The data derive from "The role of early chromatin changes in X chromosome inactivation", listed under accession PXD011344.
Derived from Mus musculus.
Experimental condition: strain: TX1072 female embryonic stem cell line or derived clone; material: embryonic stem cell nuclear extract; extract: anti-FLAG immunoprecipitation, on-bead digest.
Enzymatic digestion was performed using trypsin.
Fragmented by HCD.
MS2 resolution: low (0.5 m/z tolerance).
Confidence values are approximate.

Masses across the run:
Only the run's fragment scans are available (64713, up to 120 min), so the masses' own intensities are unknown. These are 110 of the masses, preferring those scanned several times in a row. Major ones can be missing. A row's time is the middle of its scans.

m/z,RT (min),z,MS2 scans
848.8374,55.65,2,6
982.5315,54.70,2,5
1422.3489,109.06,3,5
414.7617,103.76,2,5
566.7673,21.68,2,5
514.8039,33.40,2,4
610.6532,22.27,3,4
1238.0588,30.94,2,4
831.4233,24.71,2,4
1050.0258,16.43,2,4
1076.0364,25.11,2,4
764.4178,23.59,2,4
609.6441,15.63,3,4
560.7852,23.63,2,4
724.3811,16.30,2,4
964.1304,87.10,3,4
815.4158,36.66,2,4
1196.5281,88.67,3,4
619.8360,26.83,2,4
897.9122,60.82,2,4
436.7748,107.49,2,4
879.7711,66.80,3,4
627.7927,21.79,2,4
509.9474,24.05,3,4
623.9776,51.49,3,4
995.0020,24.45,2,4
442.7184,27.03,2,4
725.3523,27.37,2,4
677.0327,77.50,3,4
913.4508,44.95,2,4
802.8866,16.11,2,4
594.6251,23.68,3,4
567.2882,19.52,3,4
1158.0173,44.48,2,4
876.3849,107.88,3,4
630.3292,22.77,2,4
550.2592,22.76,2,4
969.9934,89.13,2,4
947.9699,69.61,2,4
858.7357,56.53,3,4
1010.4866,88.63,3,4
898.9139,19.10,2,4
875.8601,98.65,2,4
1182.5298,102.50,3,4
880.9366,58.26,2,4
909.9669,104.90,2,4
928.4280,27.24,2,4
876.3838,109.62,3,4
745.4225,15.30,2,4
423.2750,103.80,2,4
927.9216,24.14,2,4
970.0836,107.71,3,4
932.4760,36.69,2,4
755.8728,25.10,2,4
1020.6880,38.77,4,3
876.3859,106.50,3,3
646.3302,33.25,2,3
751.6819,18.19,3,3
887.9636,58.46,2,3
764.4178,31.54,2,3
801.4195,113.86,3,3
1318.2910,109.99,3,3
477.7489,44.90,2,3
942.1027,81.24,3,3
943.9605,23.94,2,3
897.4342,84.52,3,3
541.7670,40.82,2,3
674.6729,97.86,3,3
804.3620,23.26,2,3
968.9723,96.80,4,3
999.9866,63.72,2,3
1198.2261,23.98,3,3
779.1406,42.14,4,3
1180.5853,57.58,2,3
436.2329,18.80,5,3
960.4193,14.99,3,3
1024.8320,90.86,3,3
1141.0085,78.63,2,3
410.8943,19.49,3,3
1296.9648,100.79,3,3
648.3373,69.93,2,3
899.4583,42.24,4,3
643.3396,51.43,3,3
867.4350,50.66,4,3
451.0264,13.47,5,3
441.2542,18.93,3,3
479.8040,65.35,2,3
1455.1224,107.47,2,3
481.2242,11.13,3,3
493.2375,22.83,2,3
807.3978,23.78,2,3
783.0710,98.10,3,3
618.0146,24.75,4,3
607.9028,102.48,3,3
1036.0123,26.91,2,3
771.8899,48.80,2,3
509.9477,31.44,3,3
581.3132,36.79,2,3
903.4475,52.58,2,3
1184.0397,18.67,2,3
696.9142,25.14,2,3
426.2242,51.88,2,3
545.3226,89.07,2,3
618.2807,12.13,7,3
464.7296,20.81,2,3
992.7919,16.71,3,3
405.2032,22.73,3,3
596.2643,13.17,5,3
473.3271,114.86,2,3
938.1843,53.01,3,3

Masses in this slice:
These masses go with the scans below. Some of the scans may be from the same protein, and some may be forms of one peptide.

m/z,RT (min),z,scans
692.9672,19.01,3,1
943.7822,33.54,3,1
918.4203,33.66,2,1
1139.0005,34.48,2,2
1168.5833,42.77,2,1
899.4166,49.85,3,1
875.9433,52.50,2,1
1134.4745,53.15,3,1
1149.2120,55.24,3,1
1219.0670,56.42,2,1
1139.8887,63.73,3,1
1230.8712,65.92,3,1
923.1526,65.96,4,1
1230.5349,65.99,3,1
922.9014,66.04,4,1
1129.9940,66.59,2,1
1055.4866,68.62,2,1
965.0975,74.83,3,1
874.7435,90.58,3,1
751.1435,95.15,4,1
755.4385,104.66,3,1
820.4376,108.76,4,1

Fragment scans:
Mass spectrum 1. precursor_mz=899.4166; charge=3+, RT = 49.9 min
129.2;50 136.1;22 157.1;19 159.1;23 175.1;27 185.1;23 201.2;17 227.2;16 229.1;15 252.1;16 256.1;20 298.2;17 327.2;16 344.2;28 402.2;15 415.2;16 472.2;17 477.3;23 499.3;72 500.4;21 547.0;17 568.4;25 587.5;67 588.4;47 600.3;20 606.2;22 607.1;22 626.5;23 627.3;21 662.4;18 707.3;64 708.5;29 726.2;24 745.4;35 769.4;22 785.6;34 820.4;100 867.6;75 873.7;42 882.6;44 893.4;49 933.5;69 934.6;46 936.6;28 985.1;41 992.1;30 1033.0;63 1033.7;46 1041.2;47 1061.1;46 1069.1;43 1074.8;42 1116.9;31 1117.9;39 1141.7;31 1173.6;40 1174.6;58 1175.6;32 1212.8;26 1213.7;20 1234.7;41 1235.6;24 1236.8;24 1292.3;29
Interpretation: LDDANDAGSRNSTECTLILTEGDSAK
Reliability: good
Fragment annotation: {"y1-H2O": 129.2, "a2 or y2-NH3": 201.2, "b2": 229.1, "b3": 344.2, "y4-H2O": 402.2, "b4": 415.2, "y5": 477.3, "y6": 606.2, "y7": 707.3, "y7 iso1": 708.5, "y8": 820.4, "b17 2+": 882.6, "p-H2O 3+": 893.4, "y9": 933.5, "y9 iso1": 934.6, "y22 2+": 1141.7, "y24 2+": 1234.7, "y25 2+": 1292.3}

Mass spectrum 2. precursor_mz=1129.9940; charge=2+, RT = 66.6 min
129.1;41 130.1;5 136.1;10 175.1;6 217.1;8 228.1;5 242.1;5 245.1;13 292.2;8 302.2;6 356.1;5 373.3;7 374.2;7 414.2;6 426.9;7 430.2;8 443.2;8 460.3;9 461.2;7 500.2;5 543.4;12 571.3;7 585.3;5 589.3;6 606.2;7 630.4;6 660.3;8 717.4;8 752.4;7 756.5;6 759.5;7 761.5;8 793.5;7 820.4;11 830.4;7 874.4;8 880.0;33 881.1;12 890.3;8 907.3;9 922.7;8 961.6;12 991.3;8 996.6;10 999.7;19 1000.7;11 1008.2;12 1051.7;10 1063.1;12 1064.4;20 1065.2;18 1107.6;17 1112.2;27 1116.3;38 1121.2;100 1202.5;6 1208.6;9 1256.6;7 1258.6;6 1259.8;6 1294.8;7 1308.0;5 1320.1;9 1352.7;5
Interpretation: no peptide assigned

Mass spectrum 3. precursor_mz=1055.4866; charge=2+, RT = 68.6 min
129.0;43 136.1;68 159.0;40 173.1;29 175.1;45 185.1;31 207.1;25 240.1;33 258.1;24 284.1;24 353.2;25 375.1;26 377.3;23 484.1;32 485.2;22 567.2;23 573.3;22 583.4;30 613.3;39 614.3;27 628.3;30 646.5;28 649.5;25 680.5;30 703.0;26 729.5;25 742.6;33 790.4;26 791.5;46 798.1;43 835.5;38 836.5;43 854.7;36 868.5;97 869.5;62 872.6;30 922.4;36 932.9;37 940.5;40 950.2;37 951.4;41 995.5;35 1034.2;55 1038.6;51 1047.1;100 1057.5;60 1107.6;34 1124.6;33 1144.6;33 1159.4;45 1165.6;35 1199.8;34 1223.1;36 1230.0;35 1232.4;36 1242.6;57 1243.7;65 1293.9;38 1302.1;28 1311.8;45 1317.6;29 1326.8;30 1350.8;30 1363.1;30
Interpretation: (pyro)-QQEEVFRNLDAQYEMAR
Reliability: good
Fragment annotation: {"imm(Y)": 136.1, "y1": 175.1, "b2": 240.1, "y3": 377.3, "y7": 868.5, "y7 iso1": 869.5, "a7": 872.6, "b10": 1242.6}

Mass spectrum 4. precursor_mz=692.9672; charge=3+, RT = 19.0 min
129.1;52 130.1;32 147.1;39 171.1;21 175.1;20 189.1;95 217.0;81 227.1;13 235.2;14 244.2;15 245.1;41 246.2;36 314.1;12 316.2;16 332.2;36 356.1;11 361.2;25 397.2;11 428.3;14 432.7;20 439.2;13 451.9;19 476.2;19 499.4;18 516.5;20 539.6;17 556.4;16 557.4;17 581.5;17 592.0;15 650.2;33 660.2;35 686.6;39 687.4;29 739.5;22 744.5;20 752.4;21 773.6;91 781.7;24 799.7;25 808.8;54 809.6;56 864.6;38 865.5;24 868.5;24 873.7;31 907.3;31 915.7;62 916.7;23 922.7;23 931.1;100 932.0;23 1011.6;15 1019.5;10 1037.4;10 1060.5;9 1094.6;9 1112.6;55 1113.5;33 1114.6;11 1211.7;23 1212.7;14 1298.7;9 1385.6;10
Interpretation: SEDEAGCSSVDEESYKTLK
Reliability: firm
Fragment annotation: {"y1-H2O": 129.1, "y1": 147.1, "a2": 189.1, "b2": 217.0, "y4 2+": 245.1, "b3-H2O": 314.1, "b3": 332.2, "y3": 361.2, "y8 2+": 499.4, "y11 2+": 650.2, "y6": 739.5, "y14 2+": 773.6, "y15 2+": 808.8, "y7": 868.5, "y16 2+": 873.7, "y17 2+": 931.1, "y9": 1112.6, "y9 iso1": 1113.5, "y10": 1211.7, "y10 iso1": 1212.7, "y11": 1298.7, "y12": 1385.6}

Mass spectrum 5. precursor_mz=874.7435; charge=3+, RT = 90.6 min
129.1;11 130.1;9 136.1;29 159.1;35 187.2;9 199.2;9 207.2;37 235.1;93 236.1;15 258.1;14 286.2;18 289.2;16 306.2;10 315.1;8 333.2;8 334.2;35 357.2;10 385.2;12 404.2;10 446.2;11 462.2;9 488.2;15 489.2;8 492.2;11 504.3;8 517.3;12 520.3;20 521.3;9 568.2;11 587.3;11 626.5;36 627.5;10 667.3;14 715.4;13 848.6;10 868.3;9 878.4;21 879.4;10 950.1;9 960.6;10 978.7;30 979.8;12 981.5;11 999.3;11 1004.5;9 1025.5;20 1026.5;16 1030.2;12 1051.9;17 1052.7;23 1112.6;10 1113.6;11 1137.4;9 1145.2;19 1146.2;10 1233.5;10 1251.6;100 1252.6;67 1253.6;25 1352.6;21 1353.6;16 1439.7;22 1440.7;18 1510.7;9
Interpretation: YAVWFGGSMLASTPEFYQVCHTK
Reliability: firm
Fragment annotation: {"y1-H2O": 129.1, "imm(Y)": 136.1, "imm(W)": 159.1, "a2": 207.2, "b2": 235.1, "a3": 306.2, "b3": 334.2, "y3": 385.2, "y4": 488.2, "a4": 492.2, "b4": 520.3, "b4 iso1": 521.3, "y5": 587.3, "y10 2+": 626.5, "b5": 667.3, "y6": 715.4, "b8": 868.3, "y7": 878.4, "y7 iso1": 879.4, "y17 2+": 950.1, "y18 2+": 978.7, "b9-H2O": 981.5, "b9": 999.3, "y8": 1025.5, "y8 iso1": 1026.5, "y19 2+": 1051.9, "b10": 1112.6, "y20 2+": 1145.2, "y10": 1251.6, "y10 iso1": 1252.6, "y11": 1352.6, "y12": 1439.7, "y12 iso1": 1440.7, "y13": 1510.7}

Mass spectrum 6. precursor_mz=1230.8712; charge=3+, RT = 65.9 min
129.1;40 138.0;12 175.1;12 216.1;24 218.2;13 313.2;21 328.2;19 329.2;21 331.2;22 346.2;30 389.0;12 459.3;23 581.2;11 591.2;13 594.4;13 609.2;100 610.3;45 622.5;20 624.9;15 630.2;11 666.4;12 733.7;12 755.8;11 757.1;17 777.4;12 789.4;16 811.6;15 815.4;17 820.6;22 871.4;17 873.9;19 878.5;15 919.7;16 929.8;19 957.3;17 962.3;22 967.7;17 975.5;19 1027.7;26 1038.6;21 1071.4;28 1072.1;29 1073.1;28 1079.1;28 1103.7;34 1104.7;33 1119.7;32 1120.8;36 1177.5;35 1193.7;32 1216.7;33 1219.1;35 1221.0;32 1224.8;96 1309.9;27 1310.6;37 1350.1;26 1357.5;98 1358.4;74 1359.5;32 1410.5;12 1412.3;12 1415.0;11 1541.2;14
Interpretation: SKDYDPYSDGETCSQGSEDNFDKELQQYIQAK isolated at M+2
Reliability: good
Fragment annotation: {"y1-H2O": 129.1, "b2": 216.1, "y2": 218.2, "b3-H2O": 313.2, "y3-H2O": 328.2, "y3-NH3": 329.2, "b3": 331.2, "y3": 346.2, "y4": 459.3, "b5-H2O": 591.2, "b5": 609.2, "b5 iso1": 610.3, "y10 2+": 624.9, "y12 2+": 755.8, "y21 3+": 811.6, "y7": 878.5, "b18 2+": 975.5, "y27 3+": 1027.7, "b9": 1071.4, "y21 2+": 1216.7, "b22 2+": 1221.0, "y23 2+": 1309.9, "y25 2+": 1410.5}

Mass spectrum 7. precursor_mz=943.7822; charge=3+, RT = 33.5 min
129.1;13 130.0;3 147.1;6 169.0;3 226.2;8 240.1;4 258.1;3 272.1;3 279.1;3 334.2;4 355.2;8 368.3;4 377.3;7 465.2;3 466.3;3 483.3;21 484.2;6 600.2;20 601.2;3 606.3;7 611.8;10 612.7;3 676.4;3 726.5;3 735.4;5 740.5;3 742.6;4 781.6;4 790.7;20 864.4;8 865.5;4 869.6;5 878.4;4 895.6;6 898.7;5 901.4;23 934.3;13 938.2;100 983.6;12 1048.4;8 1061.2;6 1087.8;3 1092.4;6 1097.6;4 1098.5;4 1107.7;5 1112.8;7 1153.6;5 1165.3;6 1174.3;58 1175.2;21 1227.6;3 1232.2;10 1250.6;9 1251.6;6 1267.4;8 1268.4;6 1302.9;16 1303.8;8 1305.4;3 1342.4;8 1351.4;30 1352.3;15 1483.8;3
Interpretation: KPAADPEERIDEIDGTEVEETQTEK
Reliability: firm
Fragment annotation: {"y1-H2O": 129.1, "y1": 147.1, "b2": 226.2, "y2-H2O": 258.1, "b3-H2O": 279.1, "b7 2+": 355.2, "b4": 368.3, "y3": 377.3, "b5-H2O": 465.2, "b5": 483.3, "b5 iso1": 484.2, "y5": 606.3, "b11 2+": 611.8, "b12 2+": 676.4, "y6": 735.4, "b14-H2O 2+": 781.6, "b14 2+": 790.7, "y7": 864.4, "y7 iso1": 865.5, "b16 2+": 869.6, "y24 3+": 901.4, "b17 2+": 934.3, "p-H2O 3+": 938.2, "b18 2+": 983.6, "b19 2+": 1048.4, "y18 2+": 1061.2, "b10": 1107.7, "b20 2+": 1112.8, "y20 2+": 1174.3, "y11": 1250.6, "y11 iso1": 1251.6, "y22 2+": 1267.4, "y23 2+": 1302.9, "y24 2+": 1351.4}

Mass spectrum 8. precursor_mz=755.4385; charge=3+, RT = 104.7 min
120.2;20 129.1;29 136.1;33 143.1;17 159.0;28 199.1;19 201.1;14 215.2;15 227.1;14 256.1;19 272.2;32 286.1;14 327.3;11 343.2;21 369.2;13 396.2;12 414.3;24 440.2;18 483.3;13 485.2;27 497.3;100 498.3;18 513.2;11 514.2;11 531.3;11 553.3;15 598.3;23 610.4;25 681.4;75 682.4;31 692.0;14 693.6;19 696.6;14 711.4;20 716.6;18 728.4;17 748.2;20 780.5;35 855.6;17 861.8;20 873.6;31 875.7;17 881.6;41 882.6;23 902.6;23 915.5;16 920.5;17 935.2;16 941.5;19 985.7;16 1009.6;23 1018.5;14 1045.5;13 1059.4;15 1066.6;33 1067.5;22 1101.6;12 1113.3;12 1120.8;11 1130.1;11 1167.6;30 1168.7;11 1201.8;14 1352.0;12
Interpretation: SALAAAILATTLTGQTVAIPQPR
Reliability: firm
Fragment annotation: {"b2": 159.0, "y2 or b3": 272.2, "b4": 343.2, "b5-H2O": 396.2, "b5": 414.3, "b6": 485.2, "y4": 497.3, "y4 iso1": 498.3, "b7": 598.3, "y5": 610.4, "y6": 681.4, "y6 iso1": 682.4, "b8": 711.4, "y7": 780.5, "b19-H2O 2+": 875.7, "y8": 881.6, "y8 iso1": 882.6, "y9": 1009.6, "b22 2+": 1045.5, "y10": 1066.6, "y10 iso1": 1067.5, "y11": 1167.6, "y11 iso1": 1168.7}

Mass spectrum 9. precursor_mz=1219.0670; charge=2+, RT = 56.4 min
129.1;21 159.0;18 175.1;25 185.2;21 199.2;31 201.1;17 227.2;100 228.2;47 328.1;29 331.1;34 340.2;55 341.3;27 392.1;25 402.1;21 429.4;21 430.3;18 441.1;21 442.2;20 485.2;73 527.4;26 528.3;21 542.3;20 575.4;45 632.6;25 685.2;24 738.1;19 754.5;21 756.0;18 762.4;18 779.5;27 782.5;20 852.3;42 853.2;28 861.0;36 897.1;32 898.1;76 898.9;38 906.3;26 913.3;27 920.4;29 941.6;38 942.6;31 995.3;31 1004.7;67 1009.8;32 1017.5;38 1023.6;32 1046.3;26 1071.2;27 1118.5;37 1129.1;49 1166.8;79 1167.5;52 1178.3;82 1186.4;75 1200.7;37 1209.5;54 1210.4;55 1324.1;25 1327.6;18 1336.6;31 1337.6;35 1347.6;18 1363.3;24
Interpretation: SAGDVPVTTSDAFATSGGMAEPGSPK
Reliability: good
Fragment annotation: {"y1-H2O": 129.1, "b2": 159.0, "b4 or y3": 331.1, "a5": 402.1, "y5": 485.2, "b6": 527.4, "y19 2+": 906.3, "y10-NH3": 913.3, "y21 2+": 1004.7, "y11": 1017.5, "y12": 1118.5, "p-H2O 2+": 1210.4, "y14": 1336.6}

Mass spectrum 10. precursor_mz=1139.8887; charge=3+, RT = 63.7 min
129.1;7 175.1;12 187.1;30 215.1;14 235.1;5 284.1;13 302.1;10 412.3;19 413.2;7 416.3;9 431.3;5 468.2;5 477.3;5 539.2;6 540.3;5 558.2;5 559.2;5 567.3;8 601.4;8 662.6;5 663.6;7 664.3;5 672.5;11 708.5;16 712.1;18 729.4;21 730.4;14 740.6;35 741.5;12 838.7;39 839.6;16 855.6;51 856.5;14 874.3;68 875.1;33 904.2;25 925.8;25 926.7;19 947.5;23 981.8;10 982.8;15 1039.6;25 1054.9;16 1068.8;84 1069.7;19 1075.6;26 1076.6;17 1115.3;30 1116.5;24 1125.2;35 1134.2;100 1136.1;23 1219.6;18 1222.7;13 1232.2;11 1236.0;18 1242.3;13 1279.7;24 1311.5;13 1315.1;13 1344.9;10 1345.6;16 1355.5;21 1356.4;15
Interpretation: TLSFGSDLNYATREDAPVGPHLQ(deam)SMPSEQIR
Reliability: fair
Lower-ranked matches: TLSFGSDLNYATR(cit)EDAPVGPHLQSMPSEQIR, speculative
Fragment annotation under the best match: {"y1": 175.1, "a2": 187.1, "b2": 215.1, "b3-H2O": 284.1, "b3": 302.1, "y3": 416.3, "b4-H2O": 431.3, "b9 2+": 468.2, "y9 2+": 539.2, "b7": 708.5, "y6": 729.4, "y15 2+": 838.7, "y16 2+": 874.3, "y24 3+": 904.2, "y8": 947.5, "y28 3+": 1039.6, "y29 3+": 1068.8, "b21 2+": 1115.3, "y20 2+": 1125.2, "p-H2O 3+": 1134.2, "b23 2+": 1236.0, "y22 2+": 1242.3, "b24 2+": 1279.7, "b25 2+": 1345.6, "y24 2+": 1355.5}

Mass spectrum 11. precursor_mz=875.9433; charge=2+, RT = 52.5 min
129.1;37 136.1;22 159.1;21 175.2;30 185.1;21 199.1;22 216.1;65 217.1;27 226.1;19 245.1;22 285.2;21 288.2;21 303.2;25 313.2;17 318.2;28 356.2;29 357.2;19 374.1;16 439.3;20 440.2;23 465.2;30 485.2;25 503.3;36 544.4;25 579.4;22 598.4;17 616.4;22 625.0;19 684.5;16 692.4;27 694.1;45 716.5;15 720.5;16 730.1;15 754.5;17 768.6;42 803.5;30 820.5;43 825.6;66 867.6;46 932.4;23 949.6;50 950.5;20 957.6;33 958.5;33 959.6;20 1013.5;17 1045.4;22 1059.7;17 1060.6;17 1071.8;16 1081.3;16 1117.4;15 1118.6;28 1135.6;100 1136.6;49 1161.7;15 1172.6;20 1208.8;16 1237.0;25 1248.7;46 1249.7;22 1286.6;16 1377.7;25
Interpretation: SQSAEIWEKLNFGNK
Reliability: firm
Fragment annotation: {"y1-H2O": 129.1, "imm(W)": 159.1, "b2-NH3": 199.1, "b2": 216.1, "b3-H2O": 285.2, "b3": 303.2, "y3": 318.2, "b4-H2O": 356.2, "b4": 374.1, "y4": 465.2, "b5-H2O": 485.2, "b5": 503.3, "y5": 579.4, "b6-H2O": 598.4, "b6": 616.4, "y10 2+": 625.0, "y6": 692.4, "y13 2+": 768.6, "y7-NH3": 803.5, "y7": 820.5, "y8": 949.6, "y8 iso1": 950.5, "b9": 1059.7, "y9-NH3": 1118.6, "y9": 1135.6, "y9 iso1": 1136.6, "b10": 1172.6, "y10": 1248.7, "y10 iso1": 1249.7, "b11": 1286.6, "y11": 1377.7}

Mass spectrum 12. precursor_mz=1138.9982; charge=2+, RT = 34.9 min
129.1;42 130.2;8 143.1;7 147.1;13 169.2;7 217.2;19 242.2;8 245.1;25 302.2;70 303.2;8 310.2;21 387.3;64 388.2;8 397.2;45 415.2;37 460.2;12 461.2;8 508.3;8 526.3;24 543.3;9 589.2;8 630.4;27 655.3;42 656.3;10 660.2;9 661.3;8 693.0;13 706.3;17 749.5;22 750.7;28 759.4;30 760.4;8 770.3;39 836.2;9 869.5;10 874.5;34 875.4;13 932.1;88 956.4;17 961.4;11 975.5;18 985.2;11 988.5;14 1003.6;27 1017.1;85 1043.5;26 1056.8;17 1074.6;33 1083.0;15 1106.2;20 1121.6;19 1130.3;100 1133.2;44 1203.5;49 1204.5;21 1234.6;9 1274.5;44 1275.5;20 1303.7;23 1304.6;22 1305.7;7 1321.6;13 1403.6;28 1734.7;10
Interpretation: LMGIKSEDEAGCSSVDEESYK
Reliability: firm
Fragment annotation: {"y1-H2O": 129.1, "y1": 147.1, "a2": 217.2, "b2": 245.1, "b3": 302.2, "y2": 310.2, "a4": 387.3, "y3": 397.2, "b4": 415.2, "y4-H2O": 508.3, "y4": 526.3, "b5": 543.3, "b6": 630.4, "y5": 655.3, "y5 iso1": 656.3, "b7": 759.4, "b7 iso1": 760.4, "y6": 770.3, "y7": 869.5, "b8": 874.5, "b8 iso1": 875.4, "y17 2+": 932.1, "y8": 956.4, "a9": 975.5, "y18 2+": 988.5, "b9": 1003.6, "y19 2+": 1017.1, "y9": 1043.5, "b10": 1074.6, "p-H2O 2+": 1130.3, "y11": 1203.5, "y11 iso1": 1204.5, "b12": 1234.6, "y12": 1274.5, "y12 iso1": 1275.5, "b13-H2O": 1303.7, "b13": 1321.6, "y13": 1403.6, "y16": 1734.7}

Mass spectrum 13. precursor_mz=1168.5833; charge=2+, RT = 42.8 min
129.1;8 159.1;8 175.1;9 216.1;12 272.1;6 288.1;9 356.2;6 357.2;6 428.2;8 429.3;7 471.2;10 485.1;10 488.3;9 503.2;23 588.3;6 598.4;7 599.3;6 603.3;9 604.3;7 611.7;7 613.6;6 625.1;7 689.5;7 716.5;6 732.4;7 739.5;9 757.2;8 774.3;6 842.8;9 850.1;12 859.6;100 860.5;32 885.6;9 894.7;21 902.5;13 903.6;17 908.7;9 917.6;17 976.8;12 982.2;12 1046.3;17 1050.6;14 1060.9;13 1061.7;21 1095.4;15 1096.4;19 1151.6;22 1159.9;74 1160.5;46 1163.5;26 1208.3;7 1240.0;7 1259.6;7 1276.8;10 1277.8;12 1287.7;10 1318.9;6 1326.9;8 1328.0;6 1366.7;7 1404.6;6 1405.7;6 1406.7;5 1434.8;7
Interpretation: SQSAEIWEKLN(deam)FGNKDQNVK
Reliability: speculative
Lower-ranked matches: SQSAEIWEKLNFGNKDQ(deam)NVK, speculative; SQSAEIWEKLNFGN(deam)KDQNVK, speculative; SQSAEIWEKLNFGNKDQN(deam)VK, speculative
Fragment annotation under the best match: {"y1-H2O": 129.1, "imm(W)": 159.1, "b2": 216.1, "b4-H2O": 356.2, "y4-NH3": 471.2, "b5-H2O": 485.1, "y4": 488.3, "b5": 503.2, "a6": 588.3, "b6-H2O": 598.4, "y5": 603.3, "a7": 774.3, "y8-NH3": 885.6, "y8": 902.5, "a8": 903.6, "y15-H2O 2+": 908.7, "y15 2+": 917.6, "y16 2+": 982.2, "b18 2+": 1046.3, "p-H2O 2+": 1159.9, "p-NH3 2+": 1160.5, "y11": 1277.8, "b11": 1287.7, "b12": 1434.8}

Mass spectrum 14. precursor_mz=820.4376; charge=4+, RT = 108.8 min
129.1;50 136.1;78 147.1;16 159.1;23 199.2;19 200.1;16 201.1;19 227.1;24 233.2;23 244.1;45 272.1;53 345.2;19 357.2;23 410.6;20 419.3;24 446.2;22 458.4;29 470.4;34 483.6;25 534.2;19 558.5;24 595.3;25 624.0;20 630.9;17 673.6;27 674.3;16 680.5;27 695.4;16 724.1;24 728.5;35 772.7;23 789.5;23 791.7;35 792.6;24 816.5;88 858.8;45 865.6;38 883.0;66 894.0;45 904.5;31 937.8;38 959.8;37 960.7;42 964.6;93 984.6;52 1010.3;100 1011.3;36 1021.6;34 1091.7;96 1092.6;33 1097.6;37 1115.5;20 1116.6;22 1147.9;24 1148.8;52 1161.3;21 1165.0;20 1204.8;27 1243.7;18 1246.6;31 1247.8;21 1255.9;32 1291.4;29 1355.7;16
Interpretation: KDLITQATLLYTMADKIIMYDQNHLLGR
Reliability: firm
Fragment annotation: {"imm(Y)": 136.1, "b2-NH3": 227.1, "b2": 244.1, "y3": 345.2, "b3": 357.2, "y7 2+": 419.3, "y4": 458.4, "b4": 470.4, "y9 2+": 558.5, "y5": 595.3, "y10 2+": 624.0, "b11 2+": 630.9, "y11 2+": 680.5, "y14 2+": 858.8, "y15 2+": 894.0, "b16 2+": 904.5, "y16 2+": 959.8, "b17 2+": 960.7, "b9": 984.6, "y17 2+": 1010.3, "y18 2+": 1091.7, "b10": 1097.6, "y9": 1115.5, "y19 2+": 1147.9, "y20 2+": 1204.8, "b11-NH3": 1243.7, "y10": 1246.6, "y10 iso1": 1247.8}

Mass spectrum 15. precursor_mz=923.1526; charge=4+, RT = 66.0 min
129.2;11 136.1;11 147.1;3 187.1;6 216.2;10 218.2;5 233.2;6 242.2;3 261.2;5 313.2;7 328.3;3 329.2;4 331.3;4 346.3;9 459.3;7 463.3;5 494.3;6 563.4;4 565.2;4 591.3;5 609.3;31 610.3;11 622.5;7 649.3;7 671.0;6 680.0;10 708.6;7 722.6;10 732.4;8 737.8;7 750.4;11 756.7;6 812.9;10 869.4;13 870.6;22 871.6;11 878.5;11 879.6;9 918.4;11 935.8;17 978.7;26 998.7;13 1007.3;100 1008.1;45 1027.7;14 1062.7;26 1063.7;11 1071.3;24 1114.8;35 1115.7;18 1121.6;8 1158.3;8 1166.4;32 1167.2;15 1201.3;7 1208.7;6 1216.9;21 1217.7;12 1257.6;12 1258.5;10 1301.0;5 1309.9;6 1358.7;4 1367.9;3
Interpretation: SKDYDPYSDGETCSQGSEDNFDKELQQYIQAK isolated at M+1
Reliability: fair
Fragment annotation: {"y1-H2O": 129.2, "imm(Y)": 136.1, "y1": 147.1, "b2": 216.2, "y2": 218.2, "b3-H2O": 313.2, "y3-H2O": 328.3, "y3-NH3": 329.2, "b3": 331.3, "y3": 346.3, "y4": 459.3, "b4": 494.3, "b5-H2O": 591.3, "b5": 609.3, "b5 iso1": 610.3, "y5": 622.5, "b12 2+": 680.0, "y6-H2O": 732.4, "y6": 750.4, "y13 2+": 812.9, "b7": 869.4, "y14 2+": 870.6, "y7": 878.5, "p-H2O 4+": 918.4, "y16 2+": 978.7, "y17 2+": 1007.3, "y27 3+": 1027.7, "y18 2+ or b9": 1071.3, "y19 2+": 1114.8, "y20 2+": 1166.4, "y31 3+": 1201.3, "y21 2+": 1216.9, "b11": 1257.6, "b11 iso1": 1258.5, "y23 2+": 1309.9}

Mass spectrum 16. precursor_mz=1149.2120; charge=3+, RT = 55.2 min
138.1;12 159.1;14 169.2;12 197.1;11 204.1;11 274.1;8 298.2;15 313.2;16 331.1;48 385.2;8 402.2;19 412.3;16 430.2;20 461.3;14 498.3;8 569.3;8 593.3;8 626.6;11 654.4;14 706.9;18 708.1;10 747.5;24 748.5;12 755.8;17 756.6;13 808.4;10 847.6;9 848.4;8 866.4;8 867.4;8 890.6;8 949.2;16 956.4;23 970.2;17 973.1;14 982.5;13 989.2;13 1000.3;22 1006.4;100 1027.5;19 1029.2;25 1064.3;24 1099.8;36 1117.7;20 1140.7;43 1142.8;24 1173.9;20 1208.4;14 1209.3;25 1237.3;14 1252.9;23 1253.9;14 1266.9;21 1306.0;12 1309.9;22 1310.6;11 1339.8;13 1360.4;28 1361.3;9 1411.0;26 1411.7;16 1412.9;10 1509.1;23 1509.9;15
Compared with scan 9, this peptide measures about 1008.49 Da heavier. Recurring here: scan 9's b2. Moved by the same mass, divided by the ion's charge: scan 9's y19 2+ to 1411.0 (y29 2+ here), y21 2+ to 1509.1 (y31 2+ here).
Interpretation: SAGDVPVTTSDAFATSGGMAEPGSPKAPVSPDSAQR
Reliability: good
Fragment annotation: {"b2": 159.1, "b4-H2O": 313.2, "b4": 331.1, "a5": 402.2, "b5-H2O": 412.3, "b5": 430.2, "y4": 461.3, "y11-H2O 2+": 569.3, "y15 2+": 747.5, "y17 2+": 847.6, "y9": 956.4, "y20 2+": 970.2, "y31 3+": 1006.4, "y10": 1027.5, "y22 2+": 1064.3, "y23 2+": 1099.8, "y27 2+": 1309.9, "y13": 1339.8, "y28 2+": 1360.4, "y29 2+": 1411.0, "y31 2+": 1509.1}

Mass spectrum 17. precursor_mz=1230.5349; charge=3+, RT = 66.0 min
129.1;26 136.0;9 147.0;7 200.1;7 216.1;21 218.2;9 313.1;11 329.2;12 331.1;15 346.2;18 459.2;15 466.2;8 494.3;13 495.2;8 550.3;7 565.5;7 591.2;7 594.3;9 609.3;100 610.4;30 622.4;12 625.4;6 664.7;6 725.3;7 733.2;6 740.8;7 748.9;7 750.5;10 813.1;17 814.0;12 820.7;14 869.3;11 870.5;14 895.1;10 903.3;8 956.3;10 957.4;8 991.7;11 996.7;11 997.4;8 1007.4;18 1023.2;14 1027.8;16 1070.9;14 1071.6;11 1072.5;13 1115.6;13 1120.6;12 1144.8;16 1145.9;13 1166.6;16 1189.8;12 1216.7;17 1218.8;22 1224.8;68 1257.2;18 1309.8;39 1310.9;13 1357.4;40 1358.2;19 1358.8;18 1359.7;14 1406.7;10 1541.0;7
Interpretation: SKDYDPYSDGETCSQGSEDNFDKELQQYIQAK isolated at M+1
Reliability: good
Fragment annotation: {"y1-H2O": 129.1, "imm(Y)": 136.0, "y1": 147.0, "y2-H2O": 200.1, "b2": 216.1, "y2": 218.2, "b3-H2O": 313.1, "y3-NH3": 329.2, "b3": 331.1, "y3": 346.2, "y4": 459.2, "a4": 466.2, "b4": 494.3, "b5-H2O": 591.2, "b5": 609.3, "b5 iso1": 610.4, "y5": 622.4, "y6-NH3": 733.2, "y6": 750.5, "y13 2+": 813.1, "b7": 869.3, "y14 2+": 870.5, "b8": 956.3, "y8": 991.7, "y17 2+": 1007.4, "b27 3+": 1023.2, "y27 3+": 1027.8, "y18 2+": 1070.9, "y9": 1120.6, "y21 2+": 1216.7, "y23 2+": 1309.8, "y27 2+": 1541.0}

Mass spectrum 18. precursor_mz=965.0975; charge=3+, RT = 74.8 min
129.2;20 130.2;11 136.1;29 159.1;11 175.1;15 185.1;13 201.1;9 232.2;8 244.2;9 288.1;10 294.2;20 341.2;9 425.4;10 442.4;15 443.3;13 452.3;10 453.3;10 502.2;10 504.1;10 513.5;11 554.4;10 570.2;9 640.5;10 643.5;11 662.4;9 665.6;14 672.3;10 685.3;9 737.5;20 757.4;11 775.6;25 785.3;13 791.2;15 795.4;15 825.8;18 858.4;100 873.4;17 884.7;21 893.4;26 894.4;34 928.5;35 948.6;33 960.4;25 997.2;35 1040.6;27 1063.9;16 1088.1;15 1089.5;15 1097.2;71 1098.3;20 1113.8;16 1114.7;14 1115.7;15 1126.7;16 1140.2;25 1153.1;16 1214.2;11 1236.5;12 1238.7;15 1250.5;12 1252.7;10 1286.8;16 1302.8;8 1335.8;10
Interpretation: not identified

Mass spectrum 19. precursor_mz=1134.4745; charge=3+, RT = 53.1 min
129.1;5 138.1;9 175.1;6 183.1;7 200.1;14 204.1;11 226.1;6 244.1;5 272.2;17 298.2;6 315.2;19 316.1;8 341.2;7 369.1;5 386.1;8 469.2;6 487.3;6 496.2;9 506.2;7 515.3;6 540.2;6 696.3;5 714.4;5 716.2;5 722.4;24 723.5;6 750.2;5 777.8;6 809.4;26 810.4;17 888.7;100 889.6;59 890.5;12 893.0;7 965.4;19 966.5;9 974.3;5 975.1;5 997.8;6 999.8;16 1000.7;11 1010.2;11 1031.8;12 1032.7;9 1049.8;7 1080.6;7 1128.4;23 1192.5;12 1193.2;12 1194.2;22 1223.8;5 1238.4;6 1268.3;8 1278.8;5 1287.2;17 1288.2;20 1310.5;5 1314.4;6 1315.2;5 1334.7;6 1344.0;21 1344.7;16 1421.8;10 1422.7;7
Interpretation: no reliable match

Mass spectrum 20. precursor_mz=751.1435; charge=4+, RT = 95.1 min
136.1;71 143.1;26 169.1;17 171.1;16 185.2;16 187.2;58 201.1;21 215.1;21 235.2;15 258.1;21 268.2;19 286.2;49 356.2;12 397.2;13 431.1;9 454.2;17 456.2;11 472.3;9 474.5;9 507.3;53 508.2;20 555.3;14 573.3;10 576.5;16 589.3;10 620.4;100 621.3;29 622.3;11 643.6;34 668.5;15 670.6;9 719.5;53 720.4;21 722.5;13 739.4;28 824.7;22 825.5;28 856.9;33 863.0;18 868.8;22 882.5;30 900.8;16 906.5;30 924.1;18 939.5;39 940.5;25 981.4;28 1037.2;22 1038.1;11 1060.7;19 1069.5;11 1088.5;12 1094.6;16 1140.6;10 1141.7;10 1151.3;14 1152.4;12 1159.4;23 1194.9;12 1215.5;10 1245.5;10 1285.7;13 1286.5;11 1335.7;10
Interpretation: TLTGTVIDSGDGVTHVIPVAEGYVIGSCIK
Reliability: good
Fragment annotation: {"imm(Y)": 136.1, "a2": 187.2, "b2": 215.1, "b5-H2O": 456.2, "y5": 507.3, "y5 iso1": 508.2, "b6-H2O": 555.3, "b6": 573.3, "y6": 620.4, "y6 iso1": 621.3, "y13 2+ or b7-H2O": 668.5, "y7": 719.5, "y7 iso1": 720.4, "y8": 882.5, "y9": 939.5, "y9 iso1": 940.5, "b22 2+ or b11": 1060.7, "y24 2+": 1215.5, "y13": 1335.7}

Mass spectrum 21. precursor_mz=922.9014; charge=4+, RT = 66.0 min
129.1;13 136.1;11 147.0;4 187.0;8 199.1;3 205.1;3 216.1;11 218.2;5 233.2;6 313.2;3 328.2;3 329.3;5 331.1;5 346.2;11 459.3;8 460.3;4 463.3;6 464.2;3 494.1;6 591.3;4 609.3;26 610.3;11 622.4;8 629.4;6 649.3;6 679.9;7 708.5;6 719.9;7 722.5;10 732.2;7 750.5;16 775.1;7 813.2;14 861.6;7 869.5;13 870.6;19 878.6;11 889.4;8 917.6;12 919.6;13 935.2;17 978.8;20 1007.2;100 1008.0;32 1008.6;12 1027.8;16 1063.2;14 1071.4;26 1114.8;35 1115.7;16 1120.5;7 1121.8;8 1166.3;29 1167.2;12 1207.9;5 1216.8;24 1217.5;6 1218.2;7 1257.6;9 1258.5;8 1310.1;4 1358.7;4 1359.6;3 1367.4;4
Interpretation: SKDYDPYSDGETCSQGSEDNFDKELQQYIQAK
Reliability: firm
Fragment annotation: {"y1-H2O": 129.1, "imm(Y)": 136.1, "y1": 147.0, "b2-NH3": 199.1, "b2": 216.1, "y2": 218.2, "b3-H2O": 313.2, "y3-H2O": 328.2, "y3-NH3": 329.3, "b3": 331.1, "y3": 346.2, "y4": 459.3, "b4": 494.1, "b5-H2O": 591.3, "b5": 609.3, "b5 iso1": 610.3, "y5": 622.4, "b11 2+": 629.4, "b12 2+": 679.9, "y6": 750.5, "y13 2+": 813.2, "b7": 869.5, "y14 2+": 870.6, "y7": 878.6, "y16 2+": 978.8, "y17 2+": 1007.2, "y27 3+": 1027.8, "b9 or y18 2+": 1071.4, "y19 2+": 1114.8, "y20 2+": 1166.3, "y21 2+": 1216.8, "b11": 1257.6, "b11 iso1": 1258.5, "y24 2+": 1367.4}

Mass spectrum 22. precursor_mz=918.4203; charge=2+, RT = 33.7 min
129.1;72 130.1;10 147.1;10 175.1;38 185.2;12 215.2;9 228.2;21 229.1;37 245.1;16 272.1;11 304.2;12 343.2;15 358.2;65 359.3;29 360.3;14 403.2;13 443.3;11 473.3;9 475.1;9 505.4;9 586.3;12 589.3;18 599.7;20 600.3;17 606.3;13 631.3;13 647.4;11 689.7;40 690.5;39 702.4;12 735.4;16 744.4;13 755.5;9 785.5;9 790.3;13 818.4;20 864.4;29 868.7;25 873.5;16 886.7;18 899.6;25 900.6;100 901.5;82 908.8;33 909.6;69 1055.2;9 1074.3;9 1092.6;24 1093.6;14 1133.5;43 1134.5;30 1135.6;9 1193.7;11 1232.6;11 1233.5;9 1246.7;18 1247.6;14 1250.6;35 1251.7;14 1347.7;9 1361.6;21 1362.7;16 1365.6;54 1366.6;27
Against scan 7, the neutral mass is about 993.50 Da lighter. Shared peaks include scan 7's y1, y5, y6, y7 and y11.
Interpretation: IDEIDGTEVEETQTEK
Reliability: firm
Fragment annotation: {"y1-H2O": 129.1, "y1": 147.1, "b2": 229.1, "b3": 358.2, "a4": 443.3, "b5": 586.3, "y5-NH3": 589.3, "y5": 606.3, "y6": 735.4, "b7": 744.4, "y7": 864.4, "p-H2O 2+": 909.6, "y9": 1092.6, "y9 iso1": 1093.6, "y10": 1193.7, "y11-H2O": 1232.6, "y11": 1250.6, "y11 iso1": 1251.7, "y12": 1365.6, "y12 iso1": 1366.6}

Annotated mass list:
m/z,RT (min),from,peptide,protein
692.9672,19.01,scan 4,SEDEAGCSSVDEESYKTLK,Rsrc2
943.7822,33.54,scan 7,KPAADPEERIDEIDGTEVEETQTEK,Zc3h8
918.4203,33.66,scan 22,IDEIDGTEVEETQTEK,Zc3h8
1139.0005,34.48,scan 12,LMGIKSEDEAGCSSVDEESYK,Rsrc2
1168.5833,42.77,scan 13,SQSAEIWEKLN(deam)FGNKDQNVK (only a guess),"Rsrc2, if the peptide is right"
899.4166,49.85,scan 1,LDDANDAGSRNSTECTLILTEGDSAK,Top2a
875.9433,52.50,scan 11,SQSAEIWEKLNFGNK,Rsrc2
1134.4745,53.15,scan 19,unlabelled,-
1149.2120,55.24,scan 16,SAGDVPVTTSDAFATSGGMAEPGSPKAPVSPDSAQR,Utf1
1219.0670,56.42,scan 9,SAGDVPVTTSDAFATSGGMAEPGSPK,Utf1
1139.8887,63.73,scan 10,TLSFGSDLNYATREDAPVGPHLQ(deam)SMPSEQIR (uncertain),"Eif3a, if the peptide is right"
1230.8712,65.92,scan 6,SKDYDPYSDGETCSQGSEDNFDKELQQYIQAK isolated at M+2,Zc3h8
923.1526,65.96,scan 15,SKDYDPYSDGETCSQGSEDNFDKELQQYIQAK isolated at M+1 (uncertain),"Zc3h8, if the peptide is right"
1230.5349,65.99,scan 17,SKDYDPYSDGETCSQGSEDNFDKELQQYIQAK isolated at M+1,Zc3h8
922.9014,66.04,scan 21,SKDYDPYSDGETCSQGSEDNFDKELQQYIQAK,Zc3h8
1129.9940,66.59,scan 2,unlabelled,-
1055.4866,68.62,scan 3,(pyro)-QQEEVFRNLDAQYEMAR,Rsrc2
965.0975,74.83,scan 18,unlabelled,-
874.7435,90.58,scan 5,YAVWFGGSMLASTPEFYQVCHTK,Actr3
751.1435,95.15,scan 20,TLTGTVIDSGDGVTHVIPVAEGYVIGSCIK,Actr3
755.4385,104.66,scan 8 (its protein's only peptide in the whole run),SALAAAILATTLTGQTVAIPQPR,Cep89 (rests on one peptide)
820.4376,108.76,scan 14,KDLITQATLLYTMADKIIMYDQNHLLGR,Ctr9

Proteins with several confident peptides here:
- Scans 3, 4, 11 and 12: 4 peptides of Arginine/serine-rich coiled-coil protein 2 (Rsrc2, A2RTL5). These scans cover residues 290-304 and 313-353 of its 376 residues. Scan 13 may belong here too.
- Scans 5 and 20: 2 peptides of Actin-related protein 3 (Actr3, Q99JY9). These scans cover residues 162-191 and 375-397 of its 418 residues.
- Scans 6, 7, 17, 21 and 22: 3 peptides of Zinc finger CCCH domain-containing protein 8 (Zc3h8, Q9JJ48). These scans cover residues 18-42 and 78-109 of its 305 residues. Scan 15 may belong here too.
- Scans 9 and 16: 2 peptides of Undifferentiated embryonic cell transcription factor 1 (Utf1, Q6J1H4). These scans cover residues 25-60 of its 339 residues.